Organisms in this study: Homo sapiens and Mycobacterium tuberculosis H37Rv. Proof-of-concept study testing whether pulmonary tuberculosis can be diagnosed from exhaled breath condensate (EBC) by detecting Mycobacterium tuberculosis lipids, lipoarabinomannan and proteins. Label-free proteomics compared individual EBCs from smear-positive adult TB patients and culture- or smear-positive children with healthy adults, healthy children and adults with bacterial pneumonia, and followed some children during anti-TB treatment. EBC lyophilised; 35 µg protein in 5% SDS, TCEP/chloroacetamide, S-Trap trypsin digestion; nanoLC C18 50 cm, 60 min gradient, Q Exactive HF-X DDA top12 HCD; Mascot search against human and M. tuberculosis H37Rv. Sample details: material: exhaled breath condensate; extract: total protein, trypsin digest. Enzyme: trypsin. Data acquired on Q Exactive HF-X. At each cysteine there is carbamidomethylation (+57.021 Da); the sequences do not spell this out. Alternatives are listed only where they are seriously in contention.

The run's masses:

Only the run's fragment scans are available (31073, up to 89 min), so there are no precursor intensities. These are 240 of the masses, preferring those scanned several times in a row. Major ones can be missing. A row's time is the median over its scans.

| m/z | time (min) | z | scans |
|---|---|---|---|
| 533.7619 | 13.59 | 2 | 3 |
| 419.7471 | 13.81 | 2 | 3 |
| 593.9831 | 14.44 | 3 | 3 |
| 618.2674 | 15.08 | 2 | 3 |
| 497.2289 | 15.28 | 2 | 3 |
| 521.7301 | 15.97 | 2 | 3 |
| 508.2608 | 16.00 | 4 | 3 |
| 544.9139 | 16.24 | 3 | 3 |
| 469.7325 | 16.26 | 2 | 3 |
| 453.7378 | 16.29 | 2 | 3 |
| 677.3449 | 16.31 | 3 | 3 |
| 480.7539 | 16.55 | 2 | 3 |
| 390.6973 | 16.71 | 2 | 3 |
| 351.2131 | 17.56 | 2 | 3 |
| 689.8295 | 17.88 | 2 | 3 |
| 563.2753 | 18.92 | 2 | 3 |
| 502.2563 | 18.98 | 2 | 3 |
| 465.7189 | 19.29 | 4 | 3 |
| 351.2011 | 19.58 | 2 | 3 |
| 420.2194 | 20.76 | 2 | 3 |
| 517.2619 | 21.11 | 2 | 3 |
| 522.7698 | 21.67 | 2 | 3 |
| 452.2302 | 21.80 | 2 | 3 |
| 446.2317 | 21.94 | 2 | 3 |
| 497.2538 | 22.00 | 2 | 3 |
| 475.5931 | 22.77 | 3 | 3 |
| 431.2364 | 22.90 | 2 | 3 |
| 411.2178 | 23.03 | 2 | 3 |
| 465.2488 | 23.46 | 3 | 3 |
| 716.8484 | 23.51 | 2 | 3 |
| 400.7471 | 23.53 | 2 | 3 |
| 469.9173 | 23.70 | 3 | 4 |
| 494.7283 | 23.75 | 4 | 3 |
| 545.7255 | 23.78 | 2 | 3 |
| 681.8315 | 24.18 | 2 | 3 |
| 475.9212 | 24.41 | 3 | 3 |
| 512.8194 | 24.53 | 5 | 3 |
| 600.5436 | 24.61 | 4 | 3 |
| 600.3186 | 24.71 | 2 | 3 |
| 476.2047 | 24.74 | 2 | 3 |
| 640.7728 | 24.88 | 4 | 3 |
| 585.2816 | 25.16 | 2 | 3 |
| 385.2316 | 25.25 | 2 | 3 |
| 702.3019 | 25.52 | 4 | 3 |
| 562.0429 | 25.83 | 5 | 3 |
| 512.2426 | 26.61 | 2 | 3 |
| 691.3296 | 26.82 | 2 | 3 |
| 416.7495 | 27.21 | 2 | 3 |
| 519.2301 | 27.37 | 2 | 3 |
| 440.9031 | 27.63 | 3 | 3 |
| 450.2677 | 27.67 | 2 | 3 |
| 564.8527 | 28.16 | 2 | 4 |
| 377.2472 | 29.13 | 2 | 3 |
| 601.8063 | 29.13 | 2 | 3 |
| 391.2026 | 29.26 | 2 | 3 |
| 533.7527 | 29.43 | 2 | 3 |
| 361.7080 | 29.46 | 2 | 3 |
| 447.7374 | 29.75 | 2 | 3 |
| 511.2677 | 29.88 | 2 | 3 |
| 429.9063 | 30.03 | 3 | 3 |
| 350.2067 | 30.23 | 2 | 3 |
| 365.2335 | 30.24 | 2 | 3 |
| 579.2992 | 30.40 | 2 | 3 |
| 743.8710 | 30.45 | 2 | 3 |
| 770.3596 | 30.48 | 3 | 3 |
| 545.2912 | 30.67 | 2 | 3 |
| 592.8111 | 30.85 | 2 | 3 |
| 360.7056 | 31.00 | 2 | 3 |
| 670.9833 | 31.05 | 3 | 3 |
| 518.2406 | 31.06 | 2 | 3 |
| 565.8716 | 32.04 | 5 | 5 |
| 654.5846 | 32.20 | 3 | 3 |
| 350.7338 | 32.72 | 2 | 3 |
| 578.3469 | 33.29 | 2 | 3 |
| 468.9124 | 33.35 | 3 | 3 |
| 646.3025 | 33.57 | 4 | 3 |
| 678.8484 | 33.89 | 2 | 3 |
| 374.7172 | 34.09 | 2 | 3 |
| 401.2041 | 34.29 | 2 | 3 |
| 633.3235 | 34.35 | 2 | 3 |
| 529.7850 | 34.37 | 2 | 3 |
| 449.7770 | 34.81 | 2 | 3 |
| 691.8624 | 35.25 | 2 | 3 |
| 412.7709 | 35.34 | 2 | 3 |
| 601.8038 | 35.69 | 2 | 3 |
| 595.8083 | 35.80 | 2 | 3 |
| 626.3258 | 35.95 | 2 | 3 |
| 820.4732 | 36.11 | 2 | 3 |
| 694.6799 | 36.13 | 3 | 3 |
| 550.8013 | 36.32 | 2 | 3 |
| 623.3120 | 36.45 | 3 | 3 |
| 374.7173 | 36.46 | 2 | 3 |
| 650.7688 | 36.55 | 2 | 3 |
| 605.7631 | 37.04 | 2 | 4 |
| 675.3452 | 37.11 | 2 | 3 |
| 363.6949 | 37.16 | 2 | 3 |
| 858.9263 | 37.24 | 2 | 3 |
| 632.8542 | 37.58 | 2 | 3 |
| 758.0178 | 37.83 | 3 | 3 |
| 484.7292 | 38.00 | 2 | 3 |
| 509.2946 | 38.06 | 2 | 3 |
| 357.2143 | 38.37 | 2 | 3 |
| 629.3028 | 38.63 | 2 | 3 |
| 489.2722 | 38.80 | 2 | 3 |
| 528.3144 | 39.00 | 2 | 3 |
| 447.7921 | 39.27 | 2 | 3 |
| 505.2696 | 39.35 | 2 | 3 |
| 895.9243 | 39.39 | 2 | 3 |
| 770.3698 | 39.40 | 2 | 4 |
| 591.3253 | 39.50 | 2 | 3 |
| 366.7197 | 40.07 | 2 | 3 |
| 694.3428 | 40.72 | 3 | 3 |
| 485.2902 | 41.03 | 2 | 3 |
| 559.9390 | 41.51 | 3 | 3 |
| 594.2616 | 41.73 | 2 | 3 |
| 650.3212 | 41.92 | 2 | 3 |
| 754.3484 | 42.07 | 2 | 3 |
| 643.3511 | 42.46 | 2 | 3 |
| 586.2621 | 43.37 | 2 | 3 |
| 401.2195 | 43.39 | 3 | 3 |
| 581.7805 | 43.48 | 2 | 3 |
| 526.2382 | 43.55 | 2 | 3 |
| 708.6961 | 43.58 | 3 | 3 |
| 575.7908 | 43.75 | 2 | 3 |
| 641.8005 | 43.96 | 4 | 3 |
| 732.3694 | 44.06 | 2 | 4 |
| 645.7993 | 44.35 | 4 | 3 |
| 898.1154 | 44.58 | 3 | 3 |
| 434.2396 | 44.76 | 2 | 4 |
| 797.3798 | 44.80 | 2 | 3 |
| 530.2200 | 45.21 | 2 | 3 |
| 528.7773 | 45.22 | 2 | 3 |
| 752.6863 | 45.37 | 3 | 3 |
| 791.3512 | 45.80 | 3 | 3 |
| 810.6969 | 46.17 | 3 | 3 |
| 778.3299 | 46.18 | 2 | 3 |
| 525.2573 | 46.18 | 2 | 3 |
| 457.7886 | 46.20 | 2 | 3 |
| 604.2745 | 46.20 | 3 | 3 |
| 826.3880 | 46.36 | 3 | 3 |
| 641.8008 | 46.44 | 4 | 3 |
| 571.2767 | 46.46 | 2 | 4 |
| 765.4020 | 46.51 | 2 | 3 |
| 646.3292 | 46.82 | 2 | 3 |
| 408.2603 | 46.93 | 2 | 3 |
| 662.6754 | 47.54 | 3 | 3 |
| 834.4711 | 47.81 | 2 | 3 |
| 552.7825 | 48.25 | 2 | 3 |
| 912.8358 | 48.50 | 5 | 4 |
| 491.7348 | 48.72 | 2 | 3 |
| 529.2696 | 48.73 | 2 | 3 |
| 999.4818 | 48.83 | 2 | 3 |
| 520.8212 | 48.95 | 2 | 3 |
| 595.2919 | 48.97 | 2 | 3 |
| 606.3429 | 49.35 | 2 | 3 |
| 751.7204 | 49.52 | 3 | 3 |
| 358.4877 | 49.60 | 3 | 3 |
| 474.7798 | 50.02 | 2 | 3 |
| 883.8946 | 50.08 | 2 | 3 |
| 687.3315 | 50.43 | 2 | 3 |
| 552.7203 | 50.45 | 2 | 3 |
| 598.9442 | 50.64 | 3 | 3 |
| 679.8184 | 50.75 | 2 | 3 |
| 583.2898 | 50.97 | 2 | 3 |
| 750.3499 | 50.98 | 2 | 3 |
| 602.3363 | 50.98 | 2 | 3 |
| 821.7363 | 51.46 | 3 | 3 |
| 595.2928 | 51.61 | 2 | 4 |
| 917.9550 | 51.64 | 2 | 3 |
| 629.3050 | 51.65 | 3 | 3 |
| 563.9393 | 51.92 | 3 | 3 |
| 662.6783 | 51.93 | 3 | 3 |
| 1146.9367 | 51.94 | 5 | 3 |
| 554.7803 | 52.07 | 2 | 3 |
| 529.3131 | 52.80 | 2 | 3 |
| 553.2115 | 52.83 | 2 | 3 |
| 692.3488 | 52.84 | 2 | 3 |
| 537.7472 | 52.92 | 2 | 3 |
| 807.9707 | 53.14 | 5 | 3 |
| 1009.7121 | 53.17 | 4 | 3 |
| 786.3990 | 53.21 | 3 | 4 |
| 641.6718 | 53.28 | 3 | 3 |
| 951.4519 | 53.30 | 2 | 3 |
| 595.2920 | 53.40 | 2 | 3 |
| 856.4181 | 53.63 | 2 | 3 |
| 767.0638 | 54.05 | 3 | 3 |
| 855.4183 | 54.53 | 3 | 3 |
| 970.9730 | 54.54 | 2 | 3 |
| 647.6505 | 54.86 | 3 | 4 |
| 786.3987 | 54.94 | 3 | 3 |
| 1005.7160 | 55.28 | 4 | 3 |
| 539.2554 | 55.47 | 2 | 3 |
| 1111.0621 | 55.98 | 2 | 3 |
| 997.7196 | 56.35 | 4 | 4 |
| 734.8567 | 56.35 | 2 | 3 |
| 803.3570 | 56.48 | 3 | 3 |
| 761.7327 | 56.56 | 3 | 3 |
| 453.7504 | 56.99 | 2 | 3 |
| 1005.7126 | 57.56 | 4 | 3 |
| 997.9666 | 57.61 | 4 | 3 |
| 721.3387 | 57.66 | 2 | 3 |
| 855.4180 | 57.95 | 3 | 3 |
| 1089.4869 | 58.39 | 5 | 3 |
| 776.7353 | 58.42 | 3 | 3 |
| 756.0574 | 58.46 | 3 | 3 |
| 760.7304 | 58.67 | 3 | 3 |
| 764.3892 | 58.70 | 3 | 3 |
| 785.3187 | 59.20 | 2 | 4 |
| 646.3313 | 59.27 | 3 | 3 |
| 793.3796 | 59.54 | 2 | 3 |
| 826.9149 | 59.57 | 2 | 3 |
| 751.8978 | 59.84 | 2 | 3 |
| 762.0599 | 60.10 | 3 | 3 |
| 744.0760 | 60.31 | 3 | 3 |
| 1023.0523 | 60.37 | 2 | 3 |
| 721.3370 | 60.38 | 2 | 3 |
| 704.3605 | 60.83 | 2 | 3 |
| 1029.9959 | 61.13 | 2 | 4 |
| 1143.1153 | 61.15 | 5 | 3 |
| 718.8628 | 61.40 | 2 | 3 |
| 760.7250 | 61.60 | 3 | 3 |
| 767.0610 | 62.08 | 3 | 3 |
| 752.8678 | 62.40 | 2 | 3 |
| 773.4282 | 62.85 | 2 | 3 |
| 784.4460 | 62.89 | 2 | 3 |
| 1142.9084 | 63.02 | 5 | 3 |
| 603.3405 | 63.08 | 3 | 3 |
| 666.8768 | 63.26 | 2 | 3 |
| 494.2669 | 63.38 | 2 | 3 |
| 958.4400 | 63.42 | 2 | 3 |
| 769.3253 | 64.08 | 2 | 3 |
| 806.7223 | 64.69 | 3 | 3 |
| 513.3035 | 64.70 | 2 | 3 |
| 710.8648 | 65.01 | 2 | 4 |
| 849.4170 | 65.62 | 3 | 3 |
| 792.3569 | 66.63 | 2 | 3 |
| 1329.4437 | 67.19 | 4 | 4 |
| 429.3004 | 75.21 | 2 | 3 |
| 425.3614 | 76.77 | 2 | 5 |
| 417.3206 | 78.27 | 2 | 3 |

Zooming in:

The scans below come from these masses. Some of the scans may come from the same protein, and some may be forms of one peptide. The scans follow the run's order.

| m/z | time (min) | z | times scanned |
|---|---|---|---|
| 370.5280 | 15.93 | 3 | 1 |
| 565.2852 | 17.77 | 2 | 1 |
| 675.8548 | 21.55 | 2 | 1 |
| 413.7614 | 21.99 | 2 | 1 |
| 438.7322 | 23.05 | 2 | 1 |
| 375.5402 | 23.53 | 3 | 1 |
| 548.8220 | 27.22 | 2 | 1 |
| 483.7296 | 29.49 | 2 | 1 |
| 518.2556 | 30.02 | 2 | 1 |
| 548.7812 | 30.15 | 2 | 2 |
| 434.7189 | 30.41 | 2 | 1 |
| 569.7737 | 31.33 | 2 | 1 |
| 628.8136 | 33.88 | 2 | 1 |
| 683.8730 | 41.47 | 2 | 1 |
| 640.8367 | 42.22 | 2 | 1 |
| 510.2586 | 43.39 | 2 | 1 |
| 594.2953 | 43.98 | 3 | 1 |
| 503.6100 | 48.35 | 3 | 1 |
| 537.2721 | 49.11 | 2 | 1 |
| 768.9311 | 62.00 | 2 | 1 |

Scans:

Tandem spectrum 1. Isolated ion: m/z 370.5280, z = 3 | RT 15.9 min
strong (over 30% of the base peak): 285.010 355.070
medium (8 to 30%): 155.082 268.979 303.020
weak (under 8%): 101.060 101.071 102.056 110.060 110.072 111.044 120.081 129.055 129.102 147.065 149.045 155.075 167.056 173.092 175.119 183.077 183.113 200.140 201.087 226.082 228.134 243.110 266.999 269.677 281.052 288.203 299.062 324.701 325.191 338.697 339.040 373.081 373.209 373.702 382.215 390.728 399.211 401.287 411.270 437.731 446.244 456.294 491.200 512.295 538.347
Proposed sequence: EAENQHLLR (very strong)
Protein: Possible transmembrane cation transporter (Rv3200c, O53346, Mycobacterium tuberculosis)
Fragment assignments: 175.119 (y1), 288.203 (y2), 401.287 (y3), 538.347 (y4), 269.677 (y4 2+), 390.728 (y6 2+), 201.087 (b2), 325.191 (y5-NH3 2+), 382.215 (y6-NH3 2+), 446.244 (y7-H2O 2+), 183.077 (b2-H2O), 102.056 (a1), 173.092 (a2), 101.071 (immonium Q), 110.072 (immonium H)

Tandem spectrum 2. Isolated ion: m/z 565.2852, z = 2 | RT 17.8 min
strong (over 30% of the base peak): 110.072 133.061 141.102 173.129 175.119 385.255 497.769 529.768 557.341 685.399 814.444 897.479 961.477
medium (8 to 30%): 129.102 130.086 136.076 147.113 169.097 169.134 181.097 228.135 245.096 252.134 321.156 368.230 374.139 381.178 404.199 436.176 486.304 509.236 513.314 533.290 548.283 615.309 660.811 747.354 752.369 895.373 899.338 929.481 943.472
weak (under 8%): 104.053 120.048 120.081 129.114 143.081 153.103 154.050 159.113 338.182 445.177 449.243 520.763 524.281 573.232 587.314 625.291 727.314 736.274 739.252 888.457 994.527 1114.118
Proposed sequence: APM(ox)EQATPLR (very strong)
Protein: Uncharacterized oxidoreductase Rv0927c (Rv0927c, P9WGQ5, Mycobacterium tuberculosis)
Fragment assignments: 175.119 (y1), 385.255 (y3), 486.304 (y4), 557.341 (y5), 685.399 (y6), 814.444 (y7), 961.477 (y8), 529.768 (y9 2+), 169.097 (b2), 445.177 (b4), 573.232 (b5), 368.230 (y3-NH3), 897.479 (y8-CH4SO), 943.472 (y8-H2O), 994.527 (y9-CH4SO), 497.769 (y9-CH4SO 2+), 520.763 (y9-H2O 2+), 252.134 (b3-CH4SO), 381.178 (b4-CH4SO), 509.236 (b5-CH4SO), 727.314 (b7-H2O), 141.102 (a2), 533.290 (p-CH4SO 2+), 245.096 (int PM(ox)), 374.139 (int PM(ox)E), 104.053 (immonium M), 129.114 (immonium R)

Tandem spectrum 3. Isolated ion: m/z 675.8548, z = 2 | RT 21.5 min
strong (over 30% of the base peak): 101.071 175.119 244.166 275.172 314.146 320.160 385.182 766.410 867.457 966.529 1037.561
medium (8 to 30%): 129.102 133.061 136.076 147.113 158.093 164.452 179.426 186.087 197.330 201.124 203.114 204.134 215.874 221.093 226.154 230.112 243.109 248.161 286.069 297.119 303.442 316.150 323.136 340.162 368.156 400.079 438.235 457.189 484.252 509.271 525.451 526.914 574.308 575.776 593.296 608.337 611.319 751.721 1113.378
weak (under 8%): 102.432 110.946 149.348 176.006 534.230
Proposed sequence: ANQAVTGTVAYAGK (very strong)
Protein: Possible lipoprotein LprO (lprO, O07423, Mycobacterium tuberculosis)
Fragment assignments: 147.113 (y1), 204.134 (y2), 275.172 (y3), 438.235 (y4), 509.271 (y5), 608.337 (y6), 766.410 (y8), 867.457 (y9), 966.529 (y10), 1037.561 (y11), 186.087 (b2), 314.146 (b3), 385.182 (b4), 484.252 (b5), 129.102 (y1-H2O), 574.308 (y12-H2O 2+), 297.119 (b3-NH3), 368.156 (b4-NH3), 158.093 (a2), 201.124 (int VT), 243.109 (int NQ), 101.071 (immonium Q), 136.076 (immonium Y)

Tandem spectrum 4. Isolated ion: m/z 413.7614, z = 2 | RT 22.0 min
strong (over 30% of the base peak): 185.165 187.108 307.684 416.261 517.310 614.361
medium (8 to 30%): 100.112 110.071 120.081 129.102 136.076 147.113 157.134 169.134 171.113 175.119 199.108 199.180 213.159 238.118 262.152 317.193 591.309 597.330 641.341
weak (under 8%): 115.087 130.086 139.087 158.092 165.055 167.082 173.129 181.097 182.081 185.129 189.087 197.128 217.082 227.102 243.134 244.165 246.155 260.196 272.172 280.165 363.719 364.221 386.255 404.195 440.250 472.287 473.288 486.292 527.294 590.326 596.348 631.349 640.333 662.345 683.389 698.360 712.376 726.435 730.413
Proposed sequence: VIPTVAAR (very strong)
Protein: Probable fatty-acid-CoA ligase FadD5 (Fatty-acid-CoA synthetase) (Fatty-acid-CoA synthase) (fadD5, O07411, Mycobacterium tuberculosis)
Fragment assignments: 175.119 (y1), 246.155 (y2), 317.193 (y3), 416.261 (y4), 517.310 (y5), 614.361 (y6), 307.684 (y6 2+), 364.221 (y7 2+), 213.159 (b2), 158.092 (y1-NH3), 596.348 (y6-H2O), 597.330 (y6-NH3), 185.165 (a2), 171.113 (int VA), 181.097 (int PT-H2O), 199.108 (int PT), 440.250 (int PTVAA)

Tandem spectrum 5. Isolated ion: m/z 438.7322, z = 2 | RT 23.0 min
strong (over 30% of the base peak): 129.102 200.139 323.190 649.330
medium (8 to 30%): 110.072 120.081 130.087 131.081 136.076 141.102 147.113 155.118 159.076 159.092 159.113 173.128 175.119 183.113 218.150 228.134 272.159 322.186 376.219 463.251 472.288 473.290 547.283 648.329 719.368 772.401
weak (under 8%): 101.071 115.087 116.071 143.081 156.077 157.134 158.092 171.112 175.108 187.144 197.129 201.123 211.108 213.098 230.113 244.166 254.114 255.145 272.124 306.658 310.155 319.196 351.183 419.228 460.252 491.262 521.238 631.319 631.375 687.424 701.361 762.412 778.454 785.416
Proposed sequence: NIWSGTAK (very strong)
Protein: ATP synthase epsilon chain (atpC, P9WPV1, Mycobacterium tuberculosis)
Fragment assignments: 147.113 (y1), 218.150 (y2), 319.196 (y3), 376.219 (y4), 463.251 (y5), 649.330 (y6), 762.412 (y7), 228.134 (b2), 129.102 (y1-H2O), 130.087 (y1-NH3), 201.123 (y2-NH3), 631.319 (y6-H2O), 211.108 (b2-NH3), 200.139 (a2), 230.113 (int GTA), 159.092 (immonium W)

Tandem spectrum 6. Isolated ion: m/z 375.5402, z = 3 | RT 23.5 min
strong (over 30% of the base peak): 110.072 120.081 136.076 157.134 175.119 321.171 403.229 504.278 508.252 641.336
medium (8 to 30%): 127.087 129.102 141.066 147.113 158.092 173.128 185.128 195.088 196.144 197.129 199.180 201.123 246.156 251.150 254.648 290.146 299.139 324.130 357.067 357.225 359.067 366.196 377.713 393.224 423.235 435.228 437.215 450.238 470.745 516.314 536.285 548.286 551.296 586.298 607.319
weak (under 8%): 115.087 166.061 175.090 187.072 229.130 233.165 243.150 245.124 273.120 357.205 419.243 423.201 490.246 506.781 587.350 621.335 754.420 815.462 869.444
Proposed sequence: ALADIHESIR (very strong)
Protein: Oligoribonuclease (orn, P9WIU1, Mycobacterium tuberculosis)
Fragment assignments: 175.119 (y1), 504.278 (y4), 641.336 (y5), 321.171 (y5 2+), 754.420 (y6), 377.713 (y6 2+), 869.444 (y7), 435.228 (y7 2+), 470.745 (y8 2+), 185.128 (b2), 621.335 (b6), 158.092 (y1-NH3), 357.225 (y3-H2O), 157.134 (a2), 110.072 (immonium H)
Probably mixed in: IGHEVAIIDR/3 at m/z 374.88, with 290.146 (y2), 403.229 (y3), 437.215 (b4), 516.314 (y4), 536.285 (b5), 587.350 (y5), 607.319 (b6), 815.462 (y7)

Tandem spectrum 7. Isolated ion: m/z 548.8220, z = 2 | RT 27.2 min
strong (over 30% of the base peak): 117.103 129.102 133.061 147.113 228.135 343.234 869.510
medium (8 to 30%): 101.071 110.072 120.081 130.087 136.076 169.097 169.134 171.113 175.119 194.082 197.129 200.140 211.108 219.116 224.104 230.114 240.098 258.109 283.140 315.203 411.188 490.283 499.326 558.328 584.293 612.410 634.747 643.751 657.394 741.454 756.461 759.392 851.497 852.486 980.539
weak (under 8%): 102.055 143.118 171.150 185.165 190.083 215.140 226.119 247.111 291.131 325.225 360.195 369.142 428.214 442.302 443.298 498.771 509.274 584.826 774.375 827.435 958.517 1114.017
Proposed sequence: VQQELGVPVK (very strong)
Protein: Signal recognition particle receptor FtsY (ftsY, P9WGD9, Mycobacterium tuberculosis)
Fragment assignments: 147.113 (y1), 343.234 (y3), 442.302 (y4), 499.326 (y5), 612.410 (y6), 741.454 (y7), 869.510 (y8), 228.135 (b2), 129.102 (y1-H2O), 130.087 (y1-NH3), 325.225 (y3-H2O), 851.497 (y8-H2O), 852.486 (y8-NH3), 980.539 (y9-NH3), 490.283 (y9-H2O 2+), 211.108 (b2-NH3), 200.140 (a2), 428.214 (int QELG), 101.071 (immonium Q), 102.055 (immonium E)
Probably mixed in: M(ox)VLTTETVVVDKPAK/3 at m/z 549.64, with 247.111 (b2), 315.203 (y3), 360.195 (b3), 443.298 (y4), 558.328 (y5), 657.394 (y6), 756.461 (y7)

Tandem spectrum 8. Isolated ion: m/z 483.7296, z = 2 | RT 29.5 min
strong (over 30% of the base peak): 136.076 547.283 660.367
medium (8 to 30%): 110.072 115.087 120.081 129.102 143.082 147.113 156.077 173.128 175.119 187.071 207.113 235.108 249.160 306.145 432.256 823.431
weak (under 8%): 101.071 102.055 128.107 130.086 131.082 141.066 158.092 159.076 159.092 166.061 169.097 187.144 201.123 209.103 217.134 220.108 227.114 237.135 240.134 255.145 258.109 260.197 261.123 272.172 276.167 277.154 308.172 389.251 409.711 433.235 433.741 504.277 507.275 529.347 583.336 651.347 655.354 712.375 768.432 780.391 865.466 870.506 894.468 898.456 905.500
Proposed sequence: ADEFDITR (strong)
Protein: Putative cytochrome P450 126 (cyp126, P9WPN9, Mycobacterium tuberculosis)
Fragment assignments: 175.119 (y1), 276.167 (y2), 389.251 (y3), 504.277 (y4), 651.347 (y5), 780.391 (y6), 187.071 (b2), 158.092 (y1-NH3), 159.076 (a2), 102.055 (immonium E), 120.081 (immonium F)
Probably mixed in: VHAPFWEVHATR/3 at m/z 483.92, with 237.135 (b2), 308.172 (b3), 583.336 (y5), 712.375 (y6), 898.456 (y7)

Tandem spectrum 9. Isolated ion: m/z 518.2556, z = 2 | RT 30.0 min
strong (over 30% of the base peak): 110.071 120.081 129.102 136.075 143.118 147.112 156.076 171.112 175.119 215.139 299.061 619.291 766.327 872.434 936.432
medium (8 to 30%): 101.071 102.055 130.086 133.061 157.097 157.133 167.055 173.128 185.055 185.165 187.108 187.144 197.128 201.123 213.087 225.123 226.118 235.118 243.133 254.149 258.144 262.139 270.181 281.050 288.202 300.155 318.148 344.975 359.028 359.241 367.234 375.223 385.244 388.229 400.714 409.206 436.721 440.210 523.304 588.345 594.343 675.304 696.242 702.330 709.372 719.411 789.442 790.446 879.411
Proposed sequence: VGLM(ox)DELDK (very strong)
Protein: Signal recognition particle receptor FtsY (ftsY, P9WGD9, Mycobacterium tuberculosis)
Fragment assignments: 147.112 (y1), 262.139 (y2), 375.223 (y3), 619.291 (y5), 766.327 (y6), 879.411 (y7), 440.210 (y7 2+), 936.432 (y8), 157.097 (b2), 270.181 (b3), 130.086 (y1-NH3), 702.330 (y6-CH4SO), 872.434 (y8-CH4SO), 129.102 (a2), 318.148 (int GLM(ox)), 102.055 (immonium E)

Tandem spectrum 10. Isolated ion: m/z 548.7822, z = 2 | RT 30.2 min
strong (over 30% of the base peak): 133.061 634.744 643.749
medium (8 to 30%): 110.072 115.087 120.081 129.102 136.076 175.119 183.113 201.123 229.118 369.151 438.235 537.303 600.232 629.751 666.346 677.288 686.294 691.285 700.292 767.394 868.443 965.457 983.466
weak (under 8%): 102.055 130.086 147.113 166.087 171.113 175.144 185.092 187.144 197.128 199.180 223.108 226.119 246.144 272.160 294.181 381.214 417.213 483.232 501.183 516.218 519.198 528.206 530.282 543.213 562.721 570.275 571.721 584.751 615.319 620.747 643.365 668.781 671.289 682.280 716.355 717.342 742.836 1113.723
Proposed sequence: LDTTEVGSFK (very strong)
Protein: Phospholipid/glycerol acyltransferase domain-containing protein (plsC, I6YDI9, Mycobacterium tuberculosis)
Fragment assignments: 147.113 (y1), 294.181 (y2), 381.214 (y3), 438.235 (y4), 537.303 (y5), 666.346 (y6), 767.394 (y7), 868.443 (y8), 983.466 (y9), 229.118 (b2), 129.102 (y1-H2O), 130.086 (y1-NH3), 965.457 (y9-H2O), 483.232 (y9-H2O 2+), 201.123 (a2), 102.055 (immonium E), 120.081 (immonium F)

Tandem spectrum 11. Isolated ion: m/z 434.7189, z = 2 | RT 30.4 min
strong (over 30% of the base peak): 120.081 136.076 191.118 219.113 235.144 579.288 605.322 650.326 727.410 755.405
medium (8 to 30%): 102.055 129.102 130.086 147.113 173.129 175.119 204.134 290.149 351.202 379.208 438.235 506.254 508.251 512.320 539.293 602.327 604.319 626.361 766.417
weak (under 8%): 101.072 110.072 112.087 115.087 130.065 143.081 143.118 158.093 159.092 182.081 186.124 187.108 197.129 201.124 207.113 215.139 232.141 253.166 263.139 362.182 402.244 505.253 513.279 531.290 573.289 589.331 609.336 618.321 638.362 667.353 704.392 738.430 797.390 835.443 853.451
Proposed sequence: AFAAEFGR (very strong)
Protein: UDP-N-acetylmuramate--L-alanine ligase (murC, P9WJL7, Mycobacterium tuberculosis)
Fragment assignments: 175.119 (y1), 232.141 (y2), 379.208 (y3), 508.251 (y4), 579.288 (y5), 650.326 (y6), 797.390 (y7), 219.113 (b2), 290.149 (b3), 158.093 (y1-NH3), 362.182 (y3-NH3), 191.118 (a2), 115.087 (int AA-CO), 143.081 (int AA), 102.055 (immonium E), 112.087 (immonium R-NH3), 120.081 (immonium F)
Probably mixed in: VGLRPDQVSFGK/3 at m/z 434.91, with 147.113 (y1), 204.134 (y2), 351.202 (y3), 438.235 (y4), 638.362 (b6), 766.417 (b7)

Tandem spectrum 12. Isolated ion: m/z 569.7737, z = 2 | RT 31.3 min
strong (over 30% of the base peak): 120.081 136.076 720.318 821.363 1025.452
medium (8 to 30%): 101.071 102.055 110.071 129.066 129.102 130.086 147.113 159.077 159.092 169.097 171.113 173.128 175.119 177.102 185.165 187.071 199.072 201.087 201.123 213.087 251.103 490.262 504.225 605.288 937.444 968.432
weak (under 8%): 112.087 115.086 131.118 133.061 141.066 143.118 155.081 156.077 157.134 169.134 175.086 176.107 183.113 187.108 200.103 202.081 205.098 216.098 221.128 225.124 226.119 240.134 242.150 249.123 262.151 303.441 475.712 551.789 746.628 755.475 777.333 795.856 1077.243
Proposed sequence: LGFTDDEVSR (very strong)
Protein: Conserved protein (Rv3463, I6X7D4, Mycobacterium tuberculosis)
Fragment assignments: 175.119 (y1), 262.151 (y2), 490.262 (y4), 605.288 (y5), 720.318 (y6), 821.363 (y7), 968.432 (y8), 1025.452 (y9), 171.113 (b2), 475.712 (y8-H2O 2+), 504.225 (y9-H2O 2+), 143.118 (a2), 169.097 (int VS-H2O), 177.102 (int GF-CO), 187.108 (int VS), 205.098 (int GF), 221.128 (int FT-CO), 249.123 (int FT), 102.055 (immonium E), 112.087 (immonium R-NH3), 120.081 (immonium F)

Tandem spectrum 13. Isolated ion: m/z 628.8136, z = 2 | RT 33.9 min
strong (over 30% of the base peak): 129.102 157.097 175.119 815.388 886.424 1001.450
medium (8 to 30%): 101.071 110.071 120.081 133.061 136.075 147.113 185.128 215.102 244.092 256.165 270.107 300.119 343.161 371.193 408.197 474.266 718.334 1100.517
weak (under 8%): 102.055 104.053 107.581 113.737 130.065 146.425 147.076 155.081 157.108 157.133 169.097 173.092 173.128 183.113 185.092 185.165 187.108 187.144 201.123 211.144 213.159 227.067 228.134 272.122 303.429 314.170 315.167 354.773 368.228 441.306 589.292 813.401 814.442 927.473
Proposed sequence: GVVDAPEDALDR (strong)
Protein: DNA polymerase III subunit gamma/tau (dnaX, P9WNT9, Mycobacterium tuberculosis)
Fragment assignments: 175.119 (y1), 474.266 (y4), 589.292 (y5), 718.334 (y6), 815.388 (y7), 408.197 (y7 2+), 886.424 (y8), 1001.450 (y9), 1100.517 (y10), 157.097 (b2), 256.165 (b3), 371.193 (b4), 157.108 (y1-H2O), 129.102 (a2), 157.133 (int AL-CO), 169.097 (int AP), 185.128 (int AL), 187.108 (int VD-CO), 215.102 (int VD), 314.170 (int VVD), 102.055 (immonium E)

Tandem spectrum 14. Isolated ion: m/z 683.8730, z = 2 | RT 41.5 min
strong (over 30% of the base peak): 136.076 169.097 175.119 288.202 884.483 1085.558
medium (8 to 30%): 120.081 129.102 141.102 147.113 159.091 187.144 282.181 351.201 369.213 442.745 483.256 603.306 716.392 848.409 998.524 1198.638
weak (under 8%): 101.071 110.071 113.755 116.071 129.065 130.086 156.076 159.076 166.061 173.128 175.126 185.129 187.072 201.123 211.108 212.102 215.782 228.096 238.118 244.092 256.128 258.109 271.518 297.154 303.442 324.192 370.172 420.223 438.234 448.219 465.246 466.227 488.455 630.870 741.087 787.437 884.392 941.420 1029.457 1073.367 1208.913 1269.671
Proposed sequence: PALSNPAIAEDLR (very strong)
Protein: Probable oxidoreductase (Rv0077c, O53622, Mycobacterium tuberculosis)
Fragment assignments: 175.119 (y1), 288.202 (y2), 603.306 (y5), 716.392 (y6), 787.437 (y7), 884.483 (y8), 442.745 (y8 2+), 998.524 (y9), 1085.558 (y10), 1198.638 (y11), 1269.671 (y12), 169.097 (b2), 282.181 (b3), 369.213 (b4), 483.256 (b5), 351.201 (b4-H2O), 465.246 (b5-H2O), 466.227 (b5-NH3), 141.102 (a2), 173.128 (int LS-CO), 185.129 (int AL), 201.123 (int LS), 212.102 (int NP), 370.172 (int SNPA)

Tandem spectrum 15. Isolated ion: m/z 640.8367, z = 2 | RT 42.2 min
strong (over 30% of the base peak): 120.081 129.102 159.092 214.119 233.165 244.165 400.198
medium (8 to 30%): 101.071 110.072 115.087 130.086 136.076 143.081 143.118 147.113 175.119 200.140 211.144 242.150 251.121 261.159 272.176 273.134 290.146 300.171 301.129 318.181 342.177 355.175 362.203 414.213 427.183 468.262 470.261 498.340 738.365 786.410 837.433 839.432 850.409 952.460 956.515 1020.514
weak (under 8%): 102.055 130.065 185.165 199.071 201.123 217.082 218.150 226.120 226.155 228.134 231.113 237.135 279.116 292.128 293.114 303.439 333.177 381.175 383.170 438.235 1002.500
Proposed sequence: FLGINNM(ox)LTNK (very strong)
Protein: Phospholipid/glycerol acyltransferase domain-containing protein (plsC, I6YDI9, Mycobacterium tuberculosis)
Fragment assignments: 147.113 (y1), 362.203 (y3), 850.409 (y7), 261.159 (b2), 318.181 (b3), 1020.514 (b9), 129.102 (y1-H2O), 130.086 (y1-NH3), 786.410 (y7-CH4SO), 956.515 (y9-CH4SO), 300.171 (b3-H2O), 1002.500 (b9-H2O), 233.165 (a2), 342.177 (int INN), 120.081 (immonium F)

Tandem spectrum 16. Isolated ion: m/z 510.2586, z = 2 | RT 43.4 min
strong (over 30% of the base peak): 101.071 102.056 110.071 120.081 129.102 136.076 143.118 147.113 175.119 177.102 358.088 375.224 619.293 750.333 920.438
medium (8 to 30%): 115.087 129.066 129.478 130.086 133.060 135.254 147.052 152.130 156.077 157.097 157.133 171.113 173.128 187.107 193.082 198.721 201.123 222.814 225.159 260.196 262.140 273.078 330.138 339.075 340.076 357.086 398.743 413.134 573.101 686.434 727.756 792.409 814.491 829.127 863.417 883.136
Against scan 9, this peptide measures about 15.99 Da lighter. Shared peaks include scan 9's b2, y1, y2, y3 and y5. Shifted by that mass: scan 9's y6 to 750.333, y7 to 863.417, y8 to 920.438.
Proposed sequence: VGLMDELDK (very strong)
Protein: Signal recognition particle receptor FtsY (ftsY, P9WGD9, Mycobacterium tuberculosis)
Fragment assignments: 147.113 (y1), 262.140 (y2), 375.224 (y3), 619.293 (y5), 750.333 (y6), 863.417 (y7), 920.438 (y8), 157.097 (b2), 130.086 (y1-NH3), 129.102 (a2), 102.056 (immonium E)

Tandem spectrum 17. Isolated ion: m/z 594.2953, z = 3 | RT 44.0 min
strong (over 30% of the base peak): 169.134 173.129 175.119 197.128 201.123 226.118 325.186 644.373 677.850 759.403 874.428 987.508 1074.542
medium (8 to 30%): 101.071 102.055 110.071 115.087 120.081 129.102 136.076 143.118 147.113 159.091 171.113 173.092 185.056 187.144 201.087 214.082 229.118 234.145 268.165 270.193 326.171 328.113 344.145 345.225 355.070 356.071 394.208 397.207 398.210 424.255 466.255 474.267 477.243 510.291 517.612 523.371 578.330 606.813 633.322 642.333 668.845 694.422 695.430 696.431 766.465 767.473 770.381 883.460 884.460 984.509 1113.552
Proposed sequence: DDPVAAVETLHTVEER (very strong)
Protein: Phospholipid/glycerol acyltransferase domain-containing protein (plsC, I6YDI9, Mycobacterium tuberculosis)
Fragment assignments: 175.119 (y1), 633.322 (y5), 770.381 (y6), 883.460 (y7), 984.509 (y8), 1113.552 (y9), 606.813 (y10 2+), 642.333 (y11 2+), 677.850 (y12 2+), 517.612 (y14 3+), 328.113 (b3), 668.845 (y12-H2O 2+), 102.055 (immonium E), 110.071 (immonium H), 884.460 (y7 iso1)

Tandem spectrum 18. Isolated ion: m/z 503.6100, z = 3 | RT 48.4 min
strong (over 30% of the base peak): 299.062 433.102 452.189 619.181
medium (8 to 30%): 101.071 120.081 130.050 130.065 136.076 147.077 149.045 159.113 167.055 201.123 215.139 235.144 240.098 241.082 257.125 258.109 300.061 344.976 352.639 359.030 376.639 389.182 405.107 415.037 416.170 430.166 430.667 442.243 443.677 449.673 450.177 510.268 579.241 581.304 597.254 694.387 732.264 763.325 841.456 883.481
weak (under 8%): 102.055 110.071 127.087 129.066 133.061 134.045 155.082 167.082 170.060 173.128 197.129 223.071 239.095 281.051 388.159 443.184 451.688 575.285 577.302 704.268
Proposed sequence: ELIGPSAFLAPEHK (strong)
Protein: Conserved protein (Rv3463, I6X7D4, Mycobacterium tuberculosis)
Fragment assignments: 510.268 (y4), 581.304 (y5), 694.387 (y6), 841.456 (y7), 577.302 (y11 2+), 102.055 (a1), 215.139 (a2), 110.071 (immonium H), 120.081 (immonium F)

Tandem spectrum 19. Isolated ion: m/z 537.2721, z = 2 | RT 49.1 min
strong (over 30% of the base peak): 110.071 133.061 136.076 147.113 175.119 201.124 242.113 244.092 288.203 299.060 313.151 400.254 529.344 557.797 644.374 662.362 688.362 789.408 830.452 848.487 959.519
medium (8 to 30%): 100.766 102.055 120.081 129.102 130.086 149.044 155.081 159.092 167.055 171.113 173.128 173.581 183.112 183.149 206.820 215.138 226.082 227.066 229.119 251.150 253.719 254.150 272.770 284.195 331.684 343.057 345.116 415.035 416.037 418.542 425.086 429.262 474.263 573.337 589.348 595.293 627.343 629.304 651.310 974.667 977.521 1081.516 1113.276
Proposed sequence: DQWDLLQR (strong)
Protein: Steroid C26-monooxygenase (cyp142, P9WPL5, Mycobacterium tuberculosis)
Fragment assignments: 175.119 (y1), 529.344 (y4), 644.374 (y5), 830.452 (y6), 244.092 (b2), 627.343 (y5-NH3), 226.082 (b2-H2O), 227.066 (b2-NH3), 159.092 (immonium W)

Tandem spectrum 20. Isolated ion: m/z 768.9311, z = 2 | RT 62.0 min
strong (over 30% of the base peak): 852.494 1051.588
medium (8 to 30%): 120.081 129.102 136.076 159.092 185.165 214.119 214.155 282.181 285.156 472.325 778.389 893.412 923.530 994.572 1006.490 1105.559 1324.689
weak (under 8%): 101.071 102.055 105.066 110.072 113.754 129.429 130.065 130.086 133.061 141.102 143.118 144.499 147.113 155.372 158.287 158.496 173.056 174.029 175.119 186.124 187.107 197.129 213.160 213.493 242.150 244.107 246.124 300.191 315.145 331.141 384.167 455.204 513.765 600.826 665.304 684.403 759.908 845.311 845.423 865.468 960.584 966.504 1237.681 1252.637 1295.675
Proposed sequence: VLSWGAAPAPDALLR (very strong)
Protein: Probable fatty-acid-CoA ligase FadD5 (Fatty-acid-CoA synthetase) (Fatty-acid-CoA synthase) (fadD5, O07411, Mycobacterium tuberculosis)
Fragment assignments: 175.119 (y1), 472.325 (y4), 684.403 (y6), 852.494 (y8), 923.530 (y9), 994.572 (y10), 1051.588 (y11), 1237.681 (y12), 1324.689 (y13), 213.160 (b2), 300.191 (b3), 282.181 (b3-H2O), 185.165 (a2), 244.107 (int WG), 315.145 (int WGA), 331.141 (int SWG), 159.092 (immonium W)

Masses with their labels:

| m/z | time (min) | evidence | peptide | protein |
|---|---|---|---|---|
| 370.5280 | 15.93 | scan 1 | EAENQHLLR | Possible transmembrane cation transporter (O53346) |
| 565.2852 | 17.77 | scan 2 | APM(ox)EQATPLR | Rv0927c |
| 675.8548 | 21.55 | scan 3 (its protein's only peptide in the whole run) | ANQAVTGTVAYAGK | lprO (rests on one peptide) |
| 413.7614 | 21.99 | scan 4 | VIPTVAAR | fadD5 |
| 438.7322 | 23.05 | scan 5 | NIWSGTAK | atpC |
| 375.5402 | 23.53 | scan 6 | ALADIHESIR | orn |
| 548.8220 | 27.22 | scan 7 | VQQELGVPVK | ftsY |
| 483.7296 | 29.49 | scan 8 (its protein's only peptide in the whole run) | ADEFDITR | cyp126 (rests on one peptide) |
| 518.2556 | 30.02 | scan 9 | VGLM(ox)DELDK | ftsY |
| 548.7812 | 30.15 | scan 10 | LDTTEVGSFK | plsC |
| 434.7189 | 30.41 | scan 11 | AFAAEFGR | murC |
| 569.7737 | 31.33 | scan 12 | LGFTDDEVSR | Conserved protein (I6X7D4) |
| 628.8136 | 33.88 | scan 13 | GVVDAPEDALDR | dnaX |
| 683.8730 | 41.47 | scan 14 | PALSNPAIAEDLR | Probable oxidoreductase (O53622) |
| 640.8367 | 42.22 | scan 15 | FLGINNM(ox)LTNK | plsC |
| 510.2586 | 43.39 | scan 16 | VGLMDELDK | ftsY |
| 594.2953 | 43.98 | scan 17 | DDPVAAVETLHTVEER | plsC |
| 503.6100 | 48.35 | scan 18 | ELIGPSAFLAPEHK | Conserved protein (I6X7D4) |
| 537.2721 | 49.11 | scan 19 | DQWDLLQR | cyp142 |
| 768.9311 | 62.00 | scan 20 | VLSWGAAPAPDALLR | fadD5 |

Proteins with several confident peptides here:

- Scans 4 and 20: 2 peptides of Probable fatty-acid-CoA ligase FadD5 (Fatty-acid-CoA synthetase) (Fatty-acid-CoA synthase) (fadD5, O07411, Mycobacterium tuberculosis). These scans cover residues 303-317 and 359-366 of its 554 residues.
- Scans 7, 9 and 16: 2 peptides of Signal recognition particle receptor FtsY (ftsY, P9WGD9, Mycobacterium tuberculosis). These scans cover residues 321-329 and 388-397 of its 422 residues.
- Scans 10, 15 and 17: 3 peptides of Phospholipid/glycerol acyltransferase domain-containing protein (plsC, I6YDI9, Mycobacterium tuberculosis). These scans cover residues 159-169, 379-394 and 410-419 of its 580 residues.
- Scans 12 and 18: 2 peptides of Conserved protein (Rv3463, I6X7D4, Mycobacterium tuberculosis). These scans cover residues 170-183 and 217-226 of its 285 residues.